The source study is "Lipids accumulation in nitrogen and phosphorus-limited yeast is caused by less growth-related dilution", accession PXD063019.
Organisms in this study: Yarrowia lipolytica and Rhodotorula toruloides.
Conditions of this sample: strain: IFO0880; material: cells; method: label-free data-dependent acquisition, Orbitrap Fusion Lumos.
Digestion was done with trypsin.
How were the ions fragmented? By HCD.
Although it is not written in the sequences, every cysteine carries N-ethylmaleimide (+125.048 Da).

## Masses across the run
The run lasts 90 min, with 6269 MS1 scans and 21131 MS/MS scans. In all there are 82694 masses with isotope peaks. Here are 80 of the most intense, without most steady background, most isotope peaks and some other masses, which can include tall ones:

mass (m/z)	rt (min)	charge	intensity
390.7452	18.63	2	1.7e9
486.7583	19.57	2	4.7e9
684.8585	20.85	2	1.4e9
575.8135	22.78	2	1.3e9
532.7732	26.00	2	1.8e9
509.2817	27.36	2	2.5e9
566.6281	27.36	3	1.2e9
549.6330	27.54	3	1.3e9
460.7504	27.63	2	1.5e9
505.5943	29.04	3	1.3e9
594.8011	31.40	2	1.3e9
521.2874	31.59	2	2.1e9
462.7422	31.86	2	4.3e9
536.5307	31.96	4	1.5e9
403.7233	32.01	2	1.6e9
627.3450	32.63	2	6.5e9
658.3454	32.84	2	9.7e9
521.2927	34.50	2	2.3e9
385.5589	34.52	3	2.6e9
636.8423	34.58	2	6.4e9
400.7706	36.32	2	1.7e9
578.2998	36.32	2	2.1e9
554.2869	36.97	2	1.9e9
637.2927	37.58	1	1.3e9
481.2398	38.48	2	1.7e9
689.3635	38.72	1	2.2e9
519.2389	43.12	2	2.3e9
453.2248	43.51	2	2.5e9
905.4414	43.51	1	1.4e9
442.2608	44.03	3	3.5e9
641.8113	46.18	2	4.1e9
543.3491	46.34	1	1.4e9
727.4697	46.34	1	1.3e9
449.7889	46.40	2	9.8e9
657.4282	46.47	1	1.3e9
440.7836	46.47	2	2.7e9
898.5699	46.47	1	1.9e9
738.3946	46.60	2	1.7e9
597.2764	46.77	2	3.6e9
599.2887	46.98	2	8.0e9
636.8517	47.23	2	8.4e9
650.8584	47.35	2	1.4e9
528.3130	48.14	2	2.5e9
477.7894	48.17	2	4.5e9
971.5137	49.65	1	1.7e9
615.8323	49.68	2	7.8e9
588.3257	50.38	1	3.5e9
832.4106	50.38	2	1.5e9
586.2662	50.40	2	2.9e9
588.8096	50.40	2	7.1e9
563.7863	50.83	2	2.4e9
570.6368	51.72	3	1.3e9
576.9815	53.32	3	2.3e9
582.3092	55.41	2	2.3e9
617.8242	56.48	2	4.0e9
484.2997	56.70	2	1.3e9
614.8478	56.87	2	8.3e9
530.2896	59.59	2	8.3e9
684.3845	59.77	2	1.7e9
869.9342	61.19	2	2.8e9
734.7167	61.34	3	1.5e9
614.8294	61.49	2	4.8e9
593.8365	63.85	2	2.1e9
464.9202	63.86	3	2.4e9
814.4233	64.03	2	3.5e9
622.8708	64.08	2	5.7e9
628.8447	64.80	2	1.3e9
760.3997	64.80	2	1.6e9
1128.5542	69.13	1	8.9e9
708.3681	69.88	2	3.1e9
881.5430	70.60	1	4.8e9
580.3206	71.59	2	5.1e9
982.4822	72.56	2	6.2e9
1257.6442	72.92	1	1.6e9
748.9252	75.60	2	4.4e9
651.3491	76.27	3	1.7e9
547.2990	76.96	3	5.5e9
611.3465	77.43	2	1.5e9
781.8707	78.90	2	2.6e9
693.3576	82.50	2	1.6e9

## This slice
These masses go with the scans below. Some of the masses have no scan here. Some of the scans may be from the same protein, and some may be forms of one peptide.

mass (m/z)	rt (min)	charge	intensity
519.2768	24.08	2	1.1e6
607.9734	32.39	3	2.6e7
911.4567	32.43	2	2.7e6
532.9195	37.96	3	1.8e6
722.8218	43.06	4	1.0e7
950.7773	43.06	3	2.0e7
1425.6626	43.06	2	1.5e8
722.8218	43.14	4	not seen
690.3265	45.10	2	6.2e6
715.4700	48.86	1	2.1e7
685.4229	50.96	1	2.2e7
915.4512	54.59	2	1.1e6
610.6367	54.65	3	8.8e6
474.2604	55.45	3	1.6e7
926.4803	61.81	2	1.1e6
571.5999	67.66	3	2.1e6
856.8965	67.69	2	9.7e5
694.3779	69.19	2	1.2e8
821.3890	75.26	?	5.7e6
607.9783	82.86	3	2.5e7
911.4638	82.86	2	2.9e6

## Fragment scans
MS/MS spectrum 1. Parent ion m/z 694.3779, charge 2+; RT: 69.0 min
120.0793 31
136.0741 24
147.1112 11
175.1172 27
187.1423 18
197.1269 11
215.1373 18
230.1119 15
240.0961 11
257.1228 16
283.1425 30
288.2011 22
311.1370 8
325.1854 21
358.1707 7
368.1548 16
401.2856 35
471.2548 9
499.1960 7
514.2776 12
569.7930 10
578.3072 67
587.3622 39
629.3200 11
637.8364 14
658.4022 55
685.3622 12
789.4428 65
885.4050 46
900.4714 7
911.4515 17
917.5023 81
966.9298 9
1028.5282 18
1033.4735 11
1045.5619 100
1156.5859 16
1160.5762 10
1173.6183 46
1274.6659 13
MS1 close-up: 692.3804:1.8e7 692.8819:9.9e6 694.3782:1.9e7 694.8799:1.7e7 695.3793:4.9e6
Fragment matches:
175.1172,y1
288.2011,y2
401.2856,y3
587.3622,y4
658.4022,y5
789.4428,y6
917.5023,y7
1045.5619,y8
1173.6183,y9
1274.6659,y10
637.8364,y10++
215.1373,b2
471.2548,b4
900.4714,y7-NH3
1028.5282,y8-NH3
1156.5859,y9-NH3
629.3200,y10-NH3++
197.1269,b2-H2O
325.1854,b3-H2O
187.1423,a2
230.1119,TQ internal
257.1228,QQ internal
358.1707,TQQ internal
Proposed sequence: ITQQQMAWLIR
Probability correct: 99%
Source protein: 3,4-dihydroxy-2-butanone 4-phosphate synthase (FGENESH: predicted gene_9.352, A0A0K3CL10)

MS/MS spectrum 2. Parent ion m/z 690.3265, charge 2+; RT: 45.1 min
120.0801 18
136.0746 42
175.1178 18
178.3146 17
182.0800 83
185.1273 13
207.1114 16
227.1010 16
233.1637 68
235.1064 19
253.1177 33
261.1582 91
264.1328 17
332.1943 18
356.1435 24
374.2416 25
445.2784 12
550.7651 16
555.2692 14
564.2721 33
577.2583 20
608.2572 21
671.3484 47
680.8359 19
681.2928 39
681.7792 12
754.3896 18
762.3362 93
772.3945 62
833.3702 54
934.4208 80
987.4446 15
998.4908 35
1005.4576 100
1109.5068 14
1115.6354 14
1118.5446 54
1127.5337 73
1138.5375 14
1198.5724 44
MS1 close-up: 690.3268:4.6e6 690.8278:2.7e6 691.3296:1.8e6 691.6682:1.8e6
Fragment matches:
182.0800,y1
253.1177,y2
608.2572,y5
235.1064,b2
671.3484,b6
772.3945,b7
998.4908,b9
1127.5337,b10
564.2721,b10++
1198.5724,b11
754.3896,b7-H2O
555.2692,b10-H2O++
207.1114,a2
356.1435,PEE internal
136.0746,immonium Y
Proposed sequence: YATVHVTPEEAY
Probability correct: 99%
Source protein: Adenosylmethionine decarboxylase (AAT19DRAFT_11217, A0A2S9ZXG7)

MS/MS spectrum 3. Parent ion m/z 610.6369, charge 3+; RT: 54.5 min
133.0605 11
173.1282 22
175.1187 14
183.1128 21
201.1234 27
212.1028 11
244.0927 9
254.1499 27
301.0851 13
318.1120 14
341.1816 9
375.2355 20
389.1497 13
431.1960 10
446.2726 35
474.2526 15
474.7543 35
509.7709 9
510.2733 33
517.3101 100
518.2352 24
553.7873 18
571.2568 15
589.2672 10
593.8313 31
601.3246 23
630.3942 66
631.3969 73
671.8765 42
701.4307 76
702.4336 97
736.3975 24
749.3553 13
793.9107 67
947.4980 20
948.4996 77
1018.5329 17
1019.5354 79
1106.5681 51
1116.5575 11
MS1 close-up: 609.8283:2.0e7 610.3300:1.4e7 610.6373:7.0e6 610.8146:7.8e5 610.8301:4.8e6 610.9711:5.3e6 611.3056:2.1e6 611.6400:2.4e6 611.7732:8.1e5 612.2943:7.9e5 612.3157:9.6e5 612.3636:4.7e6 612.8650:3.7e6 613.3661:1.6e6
Fragment matches:
175.1187,y1
593.8313,y11++
671.8765,y13++
736.3975,y14++
793.9107,y15++
244.0927,b2
Proposed sequence: DQDEGVAGLDTIEGVRR
Probability correct: 90%
Source protein: Adenosylmethionine decarboxylase (AAT19DRAFT_11217, A0A2S9ZXG7)

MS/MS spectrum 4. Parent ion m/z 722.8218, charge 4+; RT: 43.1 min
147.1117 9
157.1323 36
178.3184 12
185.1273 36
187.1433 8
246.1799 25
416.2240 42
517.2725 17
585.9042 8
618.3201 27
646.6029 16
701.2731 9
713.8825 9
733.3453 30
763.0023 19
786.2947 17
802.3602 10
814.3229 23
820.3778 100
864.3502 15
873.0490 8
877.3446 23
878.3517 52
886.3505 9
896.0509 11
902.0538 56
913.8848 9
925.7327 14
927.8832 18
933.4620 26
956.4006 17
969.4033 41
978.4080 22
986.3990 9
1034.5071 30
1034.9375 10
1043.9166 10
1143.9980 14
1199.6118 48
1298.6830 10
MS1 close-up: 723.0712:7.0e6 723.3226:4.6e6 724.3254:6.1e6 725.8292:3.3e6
Fragment matches:
416.2240,y4
517.2725,y5
618.3201,y6
733.3453,y7
820.3778,y8
933.4620,y9
1034.5071,y10
1143.9980,y23++
185.1273,b2
802.3602,y8-H2O
157.1323,a2
Proposed sequence: LASSNEPSSSSSASAPEQVTISDTTPSGR with a calcium ion in place of two protons (+37.947 Da); the site is not settled
Probability correct: 40%
Other candidates: anything else (60%)
Source protein: 3,4-dihydroxy-2-butanone 4-phosphate synthase (FGENESH: predicted gene_9.352, A0A0K3CL10), if the peptide is right

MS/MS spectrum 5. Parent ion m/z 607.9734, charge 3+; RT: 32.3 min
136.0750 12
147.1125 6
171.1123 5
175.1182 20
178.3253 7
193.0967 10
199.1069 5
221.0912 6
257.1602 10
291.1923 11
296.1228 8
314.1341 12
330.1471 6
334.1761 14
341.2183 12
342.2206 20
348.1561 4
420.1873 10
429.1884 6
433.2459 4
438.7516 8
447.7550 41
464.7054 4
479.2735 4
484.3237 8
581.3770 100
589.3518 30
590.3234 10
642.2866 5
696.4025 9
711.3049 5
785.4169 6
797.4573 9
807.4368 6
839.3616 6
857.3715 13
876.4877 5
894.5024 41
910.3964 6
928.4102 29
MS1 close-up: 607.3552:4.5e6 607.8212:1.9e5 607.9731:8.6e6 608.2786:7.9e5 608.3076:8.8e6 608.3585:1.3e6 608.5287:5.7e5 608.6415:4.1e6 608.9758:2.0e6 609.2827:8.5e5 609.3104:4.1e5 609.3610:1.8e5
Fragment matches:
175.1182,y1
484.3237,y4
581.3770,y5
291.1923,y5++
696.4025,y6
797.4573,y7
894.5024,y8
447.7550,y8++
642.2866,b6
857.3715,b8
429.1884,b8++
928.4102,b9
464.7054,b9++
257.1602,y2-NH3
876.4877,y8-H2O
438.7516,y8-H2O++
711.3049,b7-H2O
839.3616,b8-H2O
420.1873,b8-H2O++
910.3964,b9-H2O
171.1123,PT-CO internal
199.1069,PT internal
296.1228,PTD-H2O internal
314.1341,PTD internal
Proposed sequence: TTHNTSSQAPTDPPLVR
Probability correct: 99%
Source protein: GTP cyclohydrolase II (FGENESH: predicted gene_2.563, A0A0K3C9F8)

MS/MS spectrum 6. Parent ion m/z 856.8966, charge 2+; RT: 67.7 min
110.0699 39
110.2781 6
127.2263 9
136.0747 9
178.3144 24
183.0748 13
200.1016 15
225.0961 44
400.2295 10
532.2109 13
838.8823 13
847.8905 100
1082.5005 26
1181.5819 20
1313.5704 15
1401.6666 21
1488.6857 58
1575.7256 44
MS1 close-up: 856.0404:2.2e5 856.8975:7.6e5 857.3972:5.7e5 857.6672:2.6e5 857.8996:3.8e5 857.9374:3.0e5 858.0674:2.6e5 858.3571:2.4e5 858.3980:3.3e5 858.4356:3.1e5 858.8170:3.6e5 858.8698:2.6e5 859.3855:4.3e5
Fragment matches:
400.2295,y3
1082.5005,y7
1181.5819,y8
1401.6666,y10
1488.6857,y11
1575.7256,y12
225.0961,b2
532.2109,b5
1313.5704,b10
847.8905,precursor-H2O++
110.0699,immonium H
136.0747,immonium Y
Proposed sequence: HSSGYVCICLPQR
Probability correct: 99%
Source protein: 3,4-dihydroxy-2-butanone 4-phosphate synthase (FGENESH: predicted gene_9.352, A0A0K3CL10)

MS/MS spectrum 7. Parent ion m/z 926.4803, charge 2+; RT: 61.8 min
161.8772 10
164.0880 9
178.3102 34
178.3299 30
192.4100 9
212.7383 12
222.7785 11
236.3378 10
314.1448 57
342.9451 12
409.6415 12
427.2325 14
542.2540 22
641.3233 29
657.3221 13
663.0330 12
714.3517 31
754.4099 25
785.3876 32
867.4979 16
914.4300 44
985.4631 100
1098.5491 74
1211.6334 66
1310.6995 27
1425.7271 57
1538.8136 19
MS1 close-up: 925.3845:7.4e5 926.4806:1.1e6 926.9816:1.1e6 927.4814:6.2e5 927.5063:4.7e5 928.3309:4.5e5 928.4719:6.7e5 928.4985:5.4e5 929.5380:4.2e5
Fragment matches:
714.3517,y8
785.3876,y9
914.4300,y10
985.4631,y11
1098.5491,y12
1211.6334,y13
1310.6995,y14
1425.7271,y15
1538.8136,y16
314.1448,b3
427.2325,b4
542.2540,b5
641.3233,b6
754.4099,b7
867.4979,b8
Proposed sequence: NAQIDVLLAEAGGHASSAK
Probability correct: 99%
Source protein: GDP-fucose protein O-fucosyltransferase family protein (AAT19DRAFT_11312, A0A2S9ZXW1)

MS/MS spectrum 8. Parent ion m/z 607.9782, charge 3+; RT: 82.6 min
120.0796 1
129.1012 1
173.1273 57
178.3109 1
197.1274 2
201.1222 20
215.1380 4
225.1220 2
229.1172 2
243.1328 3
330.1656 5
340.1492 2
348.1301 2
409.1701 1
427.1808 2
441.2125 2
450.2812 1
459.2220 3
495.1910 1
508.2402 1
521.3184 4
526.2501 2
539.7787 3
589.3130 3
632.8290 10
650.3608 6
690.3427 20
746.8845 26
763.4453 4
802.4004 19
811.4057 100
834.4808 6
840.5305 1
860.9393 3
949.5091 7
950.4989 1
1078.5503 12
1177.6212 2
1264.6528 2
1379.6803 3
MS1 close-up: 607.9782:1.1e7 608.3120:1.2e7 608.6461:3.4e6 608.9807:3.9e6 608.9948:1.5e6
Fragment matches:
450.2812,y3
521.3184,y4
650.3608,y5
763.4453,y6
834.4808,y7
949.5091,y8
1078.5503,y9
539.7787,y9++
1177.6212,y10
589.3130,y10++
1264.6528,y11
632.8290,y11++
1379.6803,y12
690.3427,y12++
746.8845,y13++
811.4057,y14++
860.9393,y15++
201.1222,b2
330.1656,b3
129.1012,y1-H2O
802.4004,y14-H2O++
173.1273,a2
215.1380,EL-CO internal
225.1220,EL-H2O internal
229.1172,VE internal
243.1328,EL internal
120.0796,immonium F
Proposed sequence: TVELDSVEDALEAFRK
Probability correct: 99%
Source protein: 3,4-dihydroxy-2-butanone 4-phosphate synthase (FGENESH: predicted gene_9.352, A0A0K3CL10)

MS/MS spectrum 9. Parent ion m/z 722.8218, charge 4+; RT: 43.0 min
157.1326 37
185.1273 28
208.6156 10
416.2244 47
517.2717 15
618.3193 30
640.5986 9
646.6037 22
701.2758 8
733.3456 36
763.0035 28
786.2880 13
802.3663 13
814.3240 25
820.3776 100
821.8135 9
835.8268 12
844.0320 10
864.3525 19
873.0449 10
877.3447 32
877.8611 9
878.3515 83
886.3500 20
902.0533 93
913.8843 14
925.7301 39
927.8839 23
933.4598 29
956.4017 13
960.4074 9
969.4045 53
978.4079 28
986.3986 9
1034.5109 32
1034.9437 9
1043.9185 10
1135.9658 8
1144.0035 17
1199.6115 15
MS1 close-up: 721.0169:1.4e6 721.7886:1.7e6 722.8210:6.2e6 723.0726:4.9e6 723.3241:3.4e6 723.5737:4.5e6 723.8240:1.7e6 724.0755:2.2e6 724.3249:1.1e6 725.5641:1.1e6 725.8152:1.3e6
Fragment matches:
416.2244,y4
208.6156,y4++
517.2717,y5
618.3193,y6
733.3456,y7
820.3776,y8
933.4598,y9
1034.5109,y10
1144.0035,y23++
185.1273,b2
802.3663,y8-H2O
157.1326,a2
Proposed sequence: LASSNEPSSSSSASAPEQVTISDTTPSGR with a calcium ion in place of two protons (+37.947 Da) (unlocalised)
Probability correct: 40%
Other candidates: anything else (60%)
Source protein: 3,4-dihydroxy-2-butanone 4-phosphate synthase (FGENESH: predicted gene_9.352, A0A0K3CL10), if the peptide is right

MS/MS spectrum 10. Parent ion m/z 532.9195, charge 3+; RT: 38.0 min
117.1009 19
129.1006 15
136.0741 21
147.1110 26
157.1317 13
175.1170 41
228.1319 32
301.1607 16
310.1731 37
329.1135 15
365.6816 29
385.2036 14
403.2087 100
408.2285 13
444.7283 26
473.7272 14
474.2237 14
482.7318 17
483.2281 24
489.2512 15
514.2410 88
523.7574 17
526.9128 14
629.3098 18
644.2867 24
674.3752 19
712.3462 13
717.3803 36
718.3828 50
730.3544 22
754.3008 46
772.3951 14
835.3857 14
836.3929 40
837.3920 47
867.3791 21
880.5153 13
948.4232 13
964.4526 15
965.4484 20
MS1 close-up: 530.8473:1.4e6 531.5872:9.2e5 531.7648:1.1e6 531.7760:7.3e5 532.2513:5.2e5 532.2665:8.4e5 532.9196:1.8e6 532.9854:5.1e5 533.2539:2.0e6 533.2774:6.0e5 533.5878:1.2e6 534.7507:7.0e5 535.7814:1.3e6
Fragment matches:
147.1110,y1
310.1731,y2
754.3008,y5
867.3791,y6
629.3098,b5
730.3544,b6
365.6816,b6++
644.2867,b10++
129.1006,y1-H2O
712.3462,b6-H2O
526.9128,precursor-H2O+++
136.0741,immonium Y
Proposed sequence: HRTAYTITCDYK
Probability correct: 90%
Source protein: 3,4-dihydroxy-2-butanone 4-phosphate synthase (FGENESH: predicted gene_9.352, A0A0K3CL10)

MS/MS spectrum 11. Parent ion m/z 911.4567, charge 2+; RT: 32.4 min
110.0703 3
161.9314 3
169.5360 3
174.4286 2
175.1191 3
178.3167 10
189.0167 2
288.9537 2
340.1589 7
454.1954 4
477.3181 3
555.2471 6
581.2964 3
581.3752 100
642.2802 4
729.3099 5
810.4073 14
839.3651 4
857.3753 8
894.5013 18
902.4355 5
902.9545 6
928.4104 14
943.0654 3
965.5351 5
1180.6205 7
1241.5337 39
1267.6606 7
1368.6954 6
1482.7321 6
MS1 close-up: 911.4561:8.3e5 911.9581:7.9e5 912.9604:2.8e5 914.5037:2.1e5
The same neutral mass as scan 5, in a different charge state and at about the same time. Recurring here: scan 5's b6, b8, b9, y1, y5 and y8.
Fragment matches:
175.1191,y1
581.3752,y5
894.5013,y8
965.5351,y9
1180.6205,y11
1267.6606,y12
1368.6954,y13
1482.7321,y14
810.4073,y15++
340.1589,b3
454.1954,b4
555.2471,b5
642.2802,b6
729.3099,b7
857.3753,b8
928.4104,b9
1241.5337,b12
839.3651,b8-H2O
902.4355,precursor-H2O++
902.9545,precursor-NH3++
110.0703,immonium H
Proposed sequence: TTHNTSSQAPTDPPLVR
Probability correct: 99%
Source protein: GTP cyclohydrolase II (FGENESH: predicted gene_2.563, A0A0K3C9F8)

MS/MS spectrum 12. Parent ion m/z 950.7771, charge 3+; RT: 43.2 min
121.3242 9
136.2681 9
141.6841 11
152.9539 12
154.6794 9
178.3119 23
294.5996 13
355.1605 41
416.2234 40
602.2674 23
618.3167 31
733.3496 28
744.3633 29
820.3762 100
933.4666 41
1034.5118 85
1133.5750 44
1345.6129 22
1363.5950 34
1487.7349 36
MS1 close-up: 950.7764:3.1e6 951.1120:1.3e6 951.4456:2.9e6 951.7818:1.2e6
Fragment matches:
416.2234,y4
618.3167,y6
733.3496,y7
820.3762,y8
933.4666,y9
1034.5118,y10
1133.5750,y11
1487.7349,y14
744.3633,y14++
602.2674,b6
1363.5950,b15
1345.6129,b15-H2O
355.1605,PEQ internal
Proposed sequence: LASSNEPSSSSSASAPEQVTISDTTPSGR
Probability correct: 90%
Source protein: 3,4-dihydroxy-2-butanone 4-phosphate synthase (FGENESH: predicted gene_9.352, A0A0K3CL10)

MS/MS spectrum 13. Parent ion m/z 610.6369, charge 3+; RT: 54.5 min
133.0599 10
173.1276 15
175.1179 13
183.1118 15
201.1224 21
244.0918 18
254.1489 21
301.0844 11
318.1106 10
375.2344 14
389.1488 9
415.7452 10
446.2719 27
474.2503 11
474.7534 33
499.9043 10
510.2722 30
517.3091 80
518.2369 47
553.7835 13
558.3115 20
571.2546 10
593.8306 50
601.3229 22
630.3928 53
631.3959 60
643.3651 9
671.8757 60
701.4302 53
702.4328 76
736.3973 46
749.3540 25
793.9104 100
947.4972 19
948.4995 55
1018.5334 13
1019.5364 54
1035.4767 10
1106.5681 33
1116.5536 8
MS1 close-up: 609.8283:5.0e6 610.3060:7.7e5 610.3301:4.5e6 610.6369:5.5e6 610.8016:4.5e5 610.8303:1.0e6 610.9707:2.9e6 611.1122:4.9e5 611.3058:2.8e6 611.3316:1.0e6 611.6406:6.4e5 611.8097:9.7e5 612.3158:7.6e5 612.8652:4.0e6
The same precursor as scan 3 and at about the same time. Recurring here: that scan's b2, y1, y11++, y13++, y14++ and y15++.
Fragment matches:
175.1179,y1
415.7452,y7++
558.3115,y10++
593.8306,y11++
643.3651,y12++
671.8757,y13++
736.3973,y14++
793.9104,y15++
244.0918,b2
Proposed sequence: DQDEGVAGLDTIEGVRR
Probability correct: 99%
Source protein: Adenosylmethionine decarboxylase (AAT19DRAFT_11217, A0A2S9ZXG7)

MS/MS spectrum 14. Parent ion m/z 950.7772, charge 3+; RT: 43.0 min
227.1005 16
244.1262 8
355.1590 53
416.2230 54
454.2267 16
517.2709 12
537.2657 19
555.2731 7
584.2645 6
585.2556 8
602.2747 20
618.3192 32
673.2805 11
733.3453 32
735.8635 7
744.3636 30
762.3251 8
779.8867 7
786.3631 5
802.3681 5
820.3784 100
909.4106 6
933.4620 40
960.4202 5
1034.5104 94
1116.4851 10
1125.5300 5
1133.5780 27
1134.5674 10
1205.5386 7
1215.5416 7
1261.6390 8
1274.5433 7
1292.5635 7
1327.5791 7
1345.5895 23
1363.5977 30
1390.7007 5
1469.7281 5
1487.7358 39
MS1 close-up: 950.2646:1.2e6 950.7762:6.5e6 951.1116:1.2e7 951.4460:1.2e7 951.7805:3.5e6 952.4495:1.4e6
The same precursor as scan 12 and at about the same time. The peaks in common include scan 12's y6, y7, y8, y9, y10, y11, y14 and y14++.
Fragment matches:
416.2230,y4
517.2709,y5
618.3192,y6
733.3453,y7
820.3784,y8
933.4620,y9
1034.5104,y10
1133.5780,y11
1261.6390,y12
1487.7358,y14
744.3636,y14++
779.8867,y15++
602.2747,b6
786.3631,b8
960.4202,b10
1205.5386,b13
1292.5635,b14
1363.5977,b15
802.3681,y8-H2O
1469.7281,y14-H2O
735.8635,y14-NH3++
584.2645,b6-H2O
585.2556,b6-NH3
1116.4851,b12-H2O
1274.5433,b14-H2O
1345.5895,b15-H2O
227.1005,EP internal
355.1590,PEQ internal
454.2267,PEQV internal
555.2731,PEQVT internal
Proposed sequence: LASSNEPSSSSSASAPEQVTISDTTPSGR
Probability correct: 99%
Source protein: 3,4-dihydroxy-2-butanone 4-phosphate synthase (FGENESH: predicted gene_9.352, A0A0K3CL10)

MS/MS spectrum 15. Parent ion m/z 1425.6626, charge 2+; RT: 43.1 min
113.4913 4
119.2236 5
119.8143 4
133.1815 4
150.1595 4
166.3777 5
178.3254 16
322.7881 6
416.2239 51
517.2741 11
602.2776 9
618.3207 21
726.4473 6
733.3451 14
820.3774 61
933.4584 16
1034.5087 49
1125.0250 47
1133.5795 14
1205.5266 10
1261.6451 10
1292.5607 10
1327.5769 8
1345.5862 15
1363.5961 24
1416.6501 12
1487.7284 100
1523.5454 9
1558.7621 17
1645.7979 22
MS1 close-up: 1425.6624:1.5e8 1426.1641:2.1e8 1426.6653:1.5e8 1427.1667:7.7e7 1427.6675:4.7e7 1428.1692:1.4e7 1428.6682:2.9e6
Same neutral mass as scan 14, at another charge and at about the same time. Recurring here: that scan's y6, y7, y8, y9, y10, y11, y12 and y14.
Fragment matches:
416.2239,y4
517.2741,y5
618.3207,y6
733.3451,y7
820.3774,y8
933.4584,y9
1034.5087,y10
1133.5795,y11
1261.6451,y12
1487.7284,y14
1558.7621,y15
1645.7979,y16
1125.0250,y23++
602.2776,b6
1205.5266,b13
1292.5607,b14
1363.5961,b15
1345.5862,b15-H2O
1416.6501,precursor-H2O++
Proposed sequence: LASSNEPSSSSSASAPEQVTISDTTPSGR
Probability correct: 90%
Source protein: 3,4-dihydroxy-2-butanone 4-phosphate synthase (FGENESH: predicted gene_9.352, A0A0K3CL10)

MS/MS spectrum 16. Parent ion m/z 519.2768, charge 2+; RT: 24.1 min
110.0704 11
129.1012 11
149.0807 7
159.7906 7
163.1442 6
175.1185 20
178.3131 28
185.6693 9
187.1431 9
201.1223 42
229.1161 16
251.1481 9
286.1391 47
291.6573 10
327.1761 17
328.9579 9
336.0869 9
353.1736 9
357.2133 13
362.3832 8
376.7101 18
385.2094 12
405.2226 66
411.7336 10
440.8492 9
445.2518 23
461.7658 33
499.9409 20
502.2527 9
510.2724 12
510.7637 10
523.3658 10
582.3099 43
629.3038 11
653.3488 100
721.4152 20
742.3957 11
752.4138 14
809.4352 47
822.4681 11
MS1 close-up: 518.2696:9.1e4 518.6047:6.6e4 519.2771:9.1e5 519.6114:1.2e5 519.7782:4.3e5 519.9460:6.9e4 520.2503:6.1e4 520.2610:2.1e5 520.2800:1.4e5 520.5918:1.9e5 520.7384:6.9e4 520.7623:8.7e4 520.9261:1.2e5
Fragment matches:
175.1185,y1
445.2518,y4
582.3099,y5
291.6573,y5++
653.3488,y6
327.1761,y6++
752.4138,y7
376.7101,y7++
809.4352,y8
405.2226,y8++
461.7658,y9++
229.1161,b2
286.1391,b3
385.2094,b4
201.1223,a2
357.2133,a4
510.2724,precursor-H2O++
510.7637,precursor-NH3++
110.0704,immonium H
Proposed sequence: DLGVAHNGVR
Probability correct: 99%
Source protein: GTP cyclohydrolase II (FGENESH: predicted gene_2.563, A0A0K3C9F8)

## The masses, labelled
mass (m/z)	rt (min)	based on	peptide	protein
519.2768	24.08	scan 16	DLGVAHNGVR	GTP cyclohydrolase II (A0A0K3C9F8)
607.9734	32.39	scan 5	TTHNTSSQAPTDPPLVR	GTP cyclohydrolase II (A0A0K3C9F8)
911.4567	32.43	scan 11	TTHNTSSQAPTDPPLVR	GTP cyclohydrolase II (A0A0K3C9F8)
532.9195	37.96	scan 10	HRTAYTITCDYK	3,4-dihydroxy-2-butanone 4-phosphate synthase (A0A0K3CL10)
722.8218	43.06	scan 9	LASSNEPSSSSSASAPEQVTISDTTPSGR and a calcium ion in place of two protons (+37.947 Da), position not fixed by the fragments (only a guess)	3,4-dihydroxy-2-butanone 4-phosphate synthase (A0A0K3CL10), if the peptide is right
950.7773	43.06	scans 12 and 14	LASSNEPSSSSSASAPEQVTISDTTPSGR	3,4-dihydroxy-2-butanone 4-phosphate synthase (A0A0K3CL10)
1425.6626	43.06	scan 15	LASSNEPSSSSSASAPEQVTISDTTPSGR	3,4-dihydroxy-2-butanone 4-phosphate synthase (A0A0K3CL10)
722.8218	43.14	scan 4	LASSNEPSSSSSASAPEQVTISDTTPSGR, carrying a calcium ion in place of two protons (+37.947 Da) at an undetermined site (only a guess)	3,4-dihydroxy-2-butanone 4-phosphate synthase (A0A0K3CL10), if the peptide is right
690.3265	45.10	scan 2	YATVHVTPEEAY	Adenosylmethionine decarboxylase (A0A2S9ZXG7)
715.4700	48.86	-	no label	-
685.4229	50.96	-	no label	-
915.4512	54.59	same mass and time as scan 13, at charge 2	DQDEGVAGLDTIEGVRR	Adenosylmethionine decarboxylase (A0A2S9ZXG7)
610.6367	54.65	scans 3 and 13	DQDEGVAGLDTIEGVRR	Adenosylmethionine decarboxylase (A0A2S9ZXG7)
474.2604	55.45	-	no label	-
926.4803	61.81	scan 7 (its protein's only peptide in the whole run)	NAQIDVLLAEAGGHASSAK	GDP-fucose protein O-fucosyltransferase family protein (A0A2S9ZXW1) (rests on one peptide)
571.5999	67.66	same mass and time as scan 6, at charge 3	HSSGYVCICLPQR	3,4-dihydroxy-2-butanone 4-phosphate synthase (A0A0K3CL10)
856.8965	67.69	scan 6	HSSGYVCICLPQR	3,4-dihydroxy-2-butanone 4-phosphate synthase (A0A0K3CL10)
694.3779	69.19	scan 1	ITQQQMAWLIR	3,4-dihydroxy-2-butanone 4-phosphate synthase (A0A0K3CL10)
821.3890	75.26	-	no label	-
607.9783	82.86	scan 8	TVELDSVEDALEAFRK	3,4-dihydroxy-2-butanone 4-phosphate synthase (A0A0K3CL10)
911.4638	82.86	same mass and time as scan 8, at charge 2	TVELDSVEDALEAFRK	3,4-dihydroxy-2-butanone 4-phosphate synthase (A0A0K3CL10)

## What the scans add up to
- Scans 1, 6, 8, 10, 12, 14 and 15: 5 peptides of 3,4-dihydroxy-2-butanone 4-phosphate synthase (FGENESH: predicted gene_9.352, A0A0K3CL10). These scans cover residues 23-67, 92-115 and 133-144 of its 259 residues. Scans 4 and 9 may belong here too.
- Scans 2, 3 and 13: 2 peptides of Adenosylmethionine decarboxylase (AAT19DRAFT_11217, A0A2S9ZXG7). These scans cover residues 358-369 and 391-407 of its 497 residues.
- Scans 5, 11 and 16: 2 peptides of GTP cyclohydrolase II (FGENESH: predicted gene_2.563, A0A0K3C9F8). These scans cover residues 397-413 and 503-512 of its 720 residues.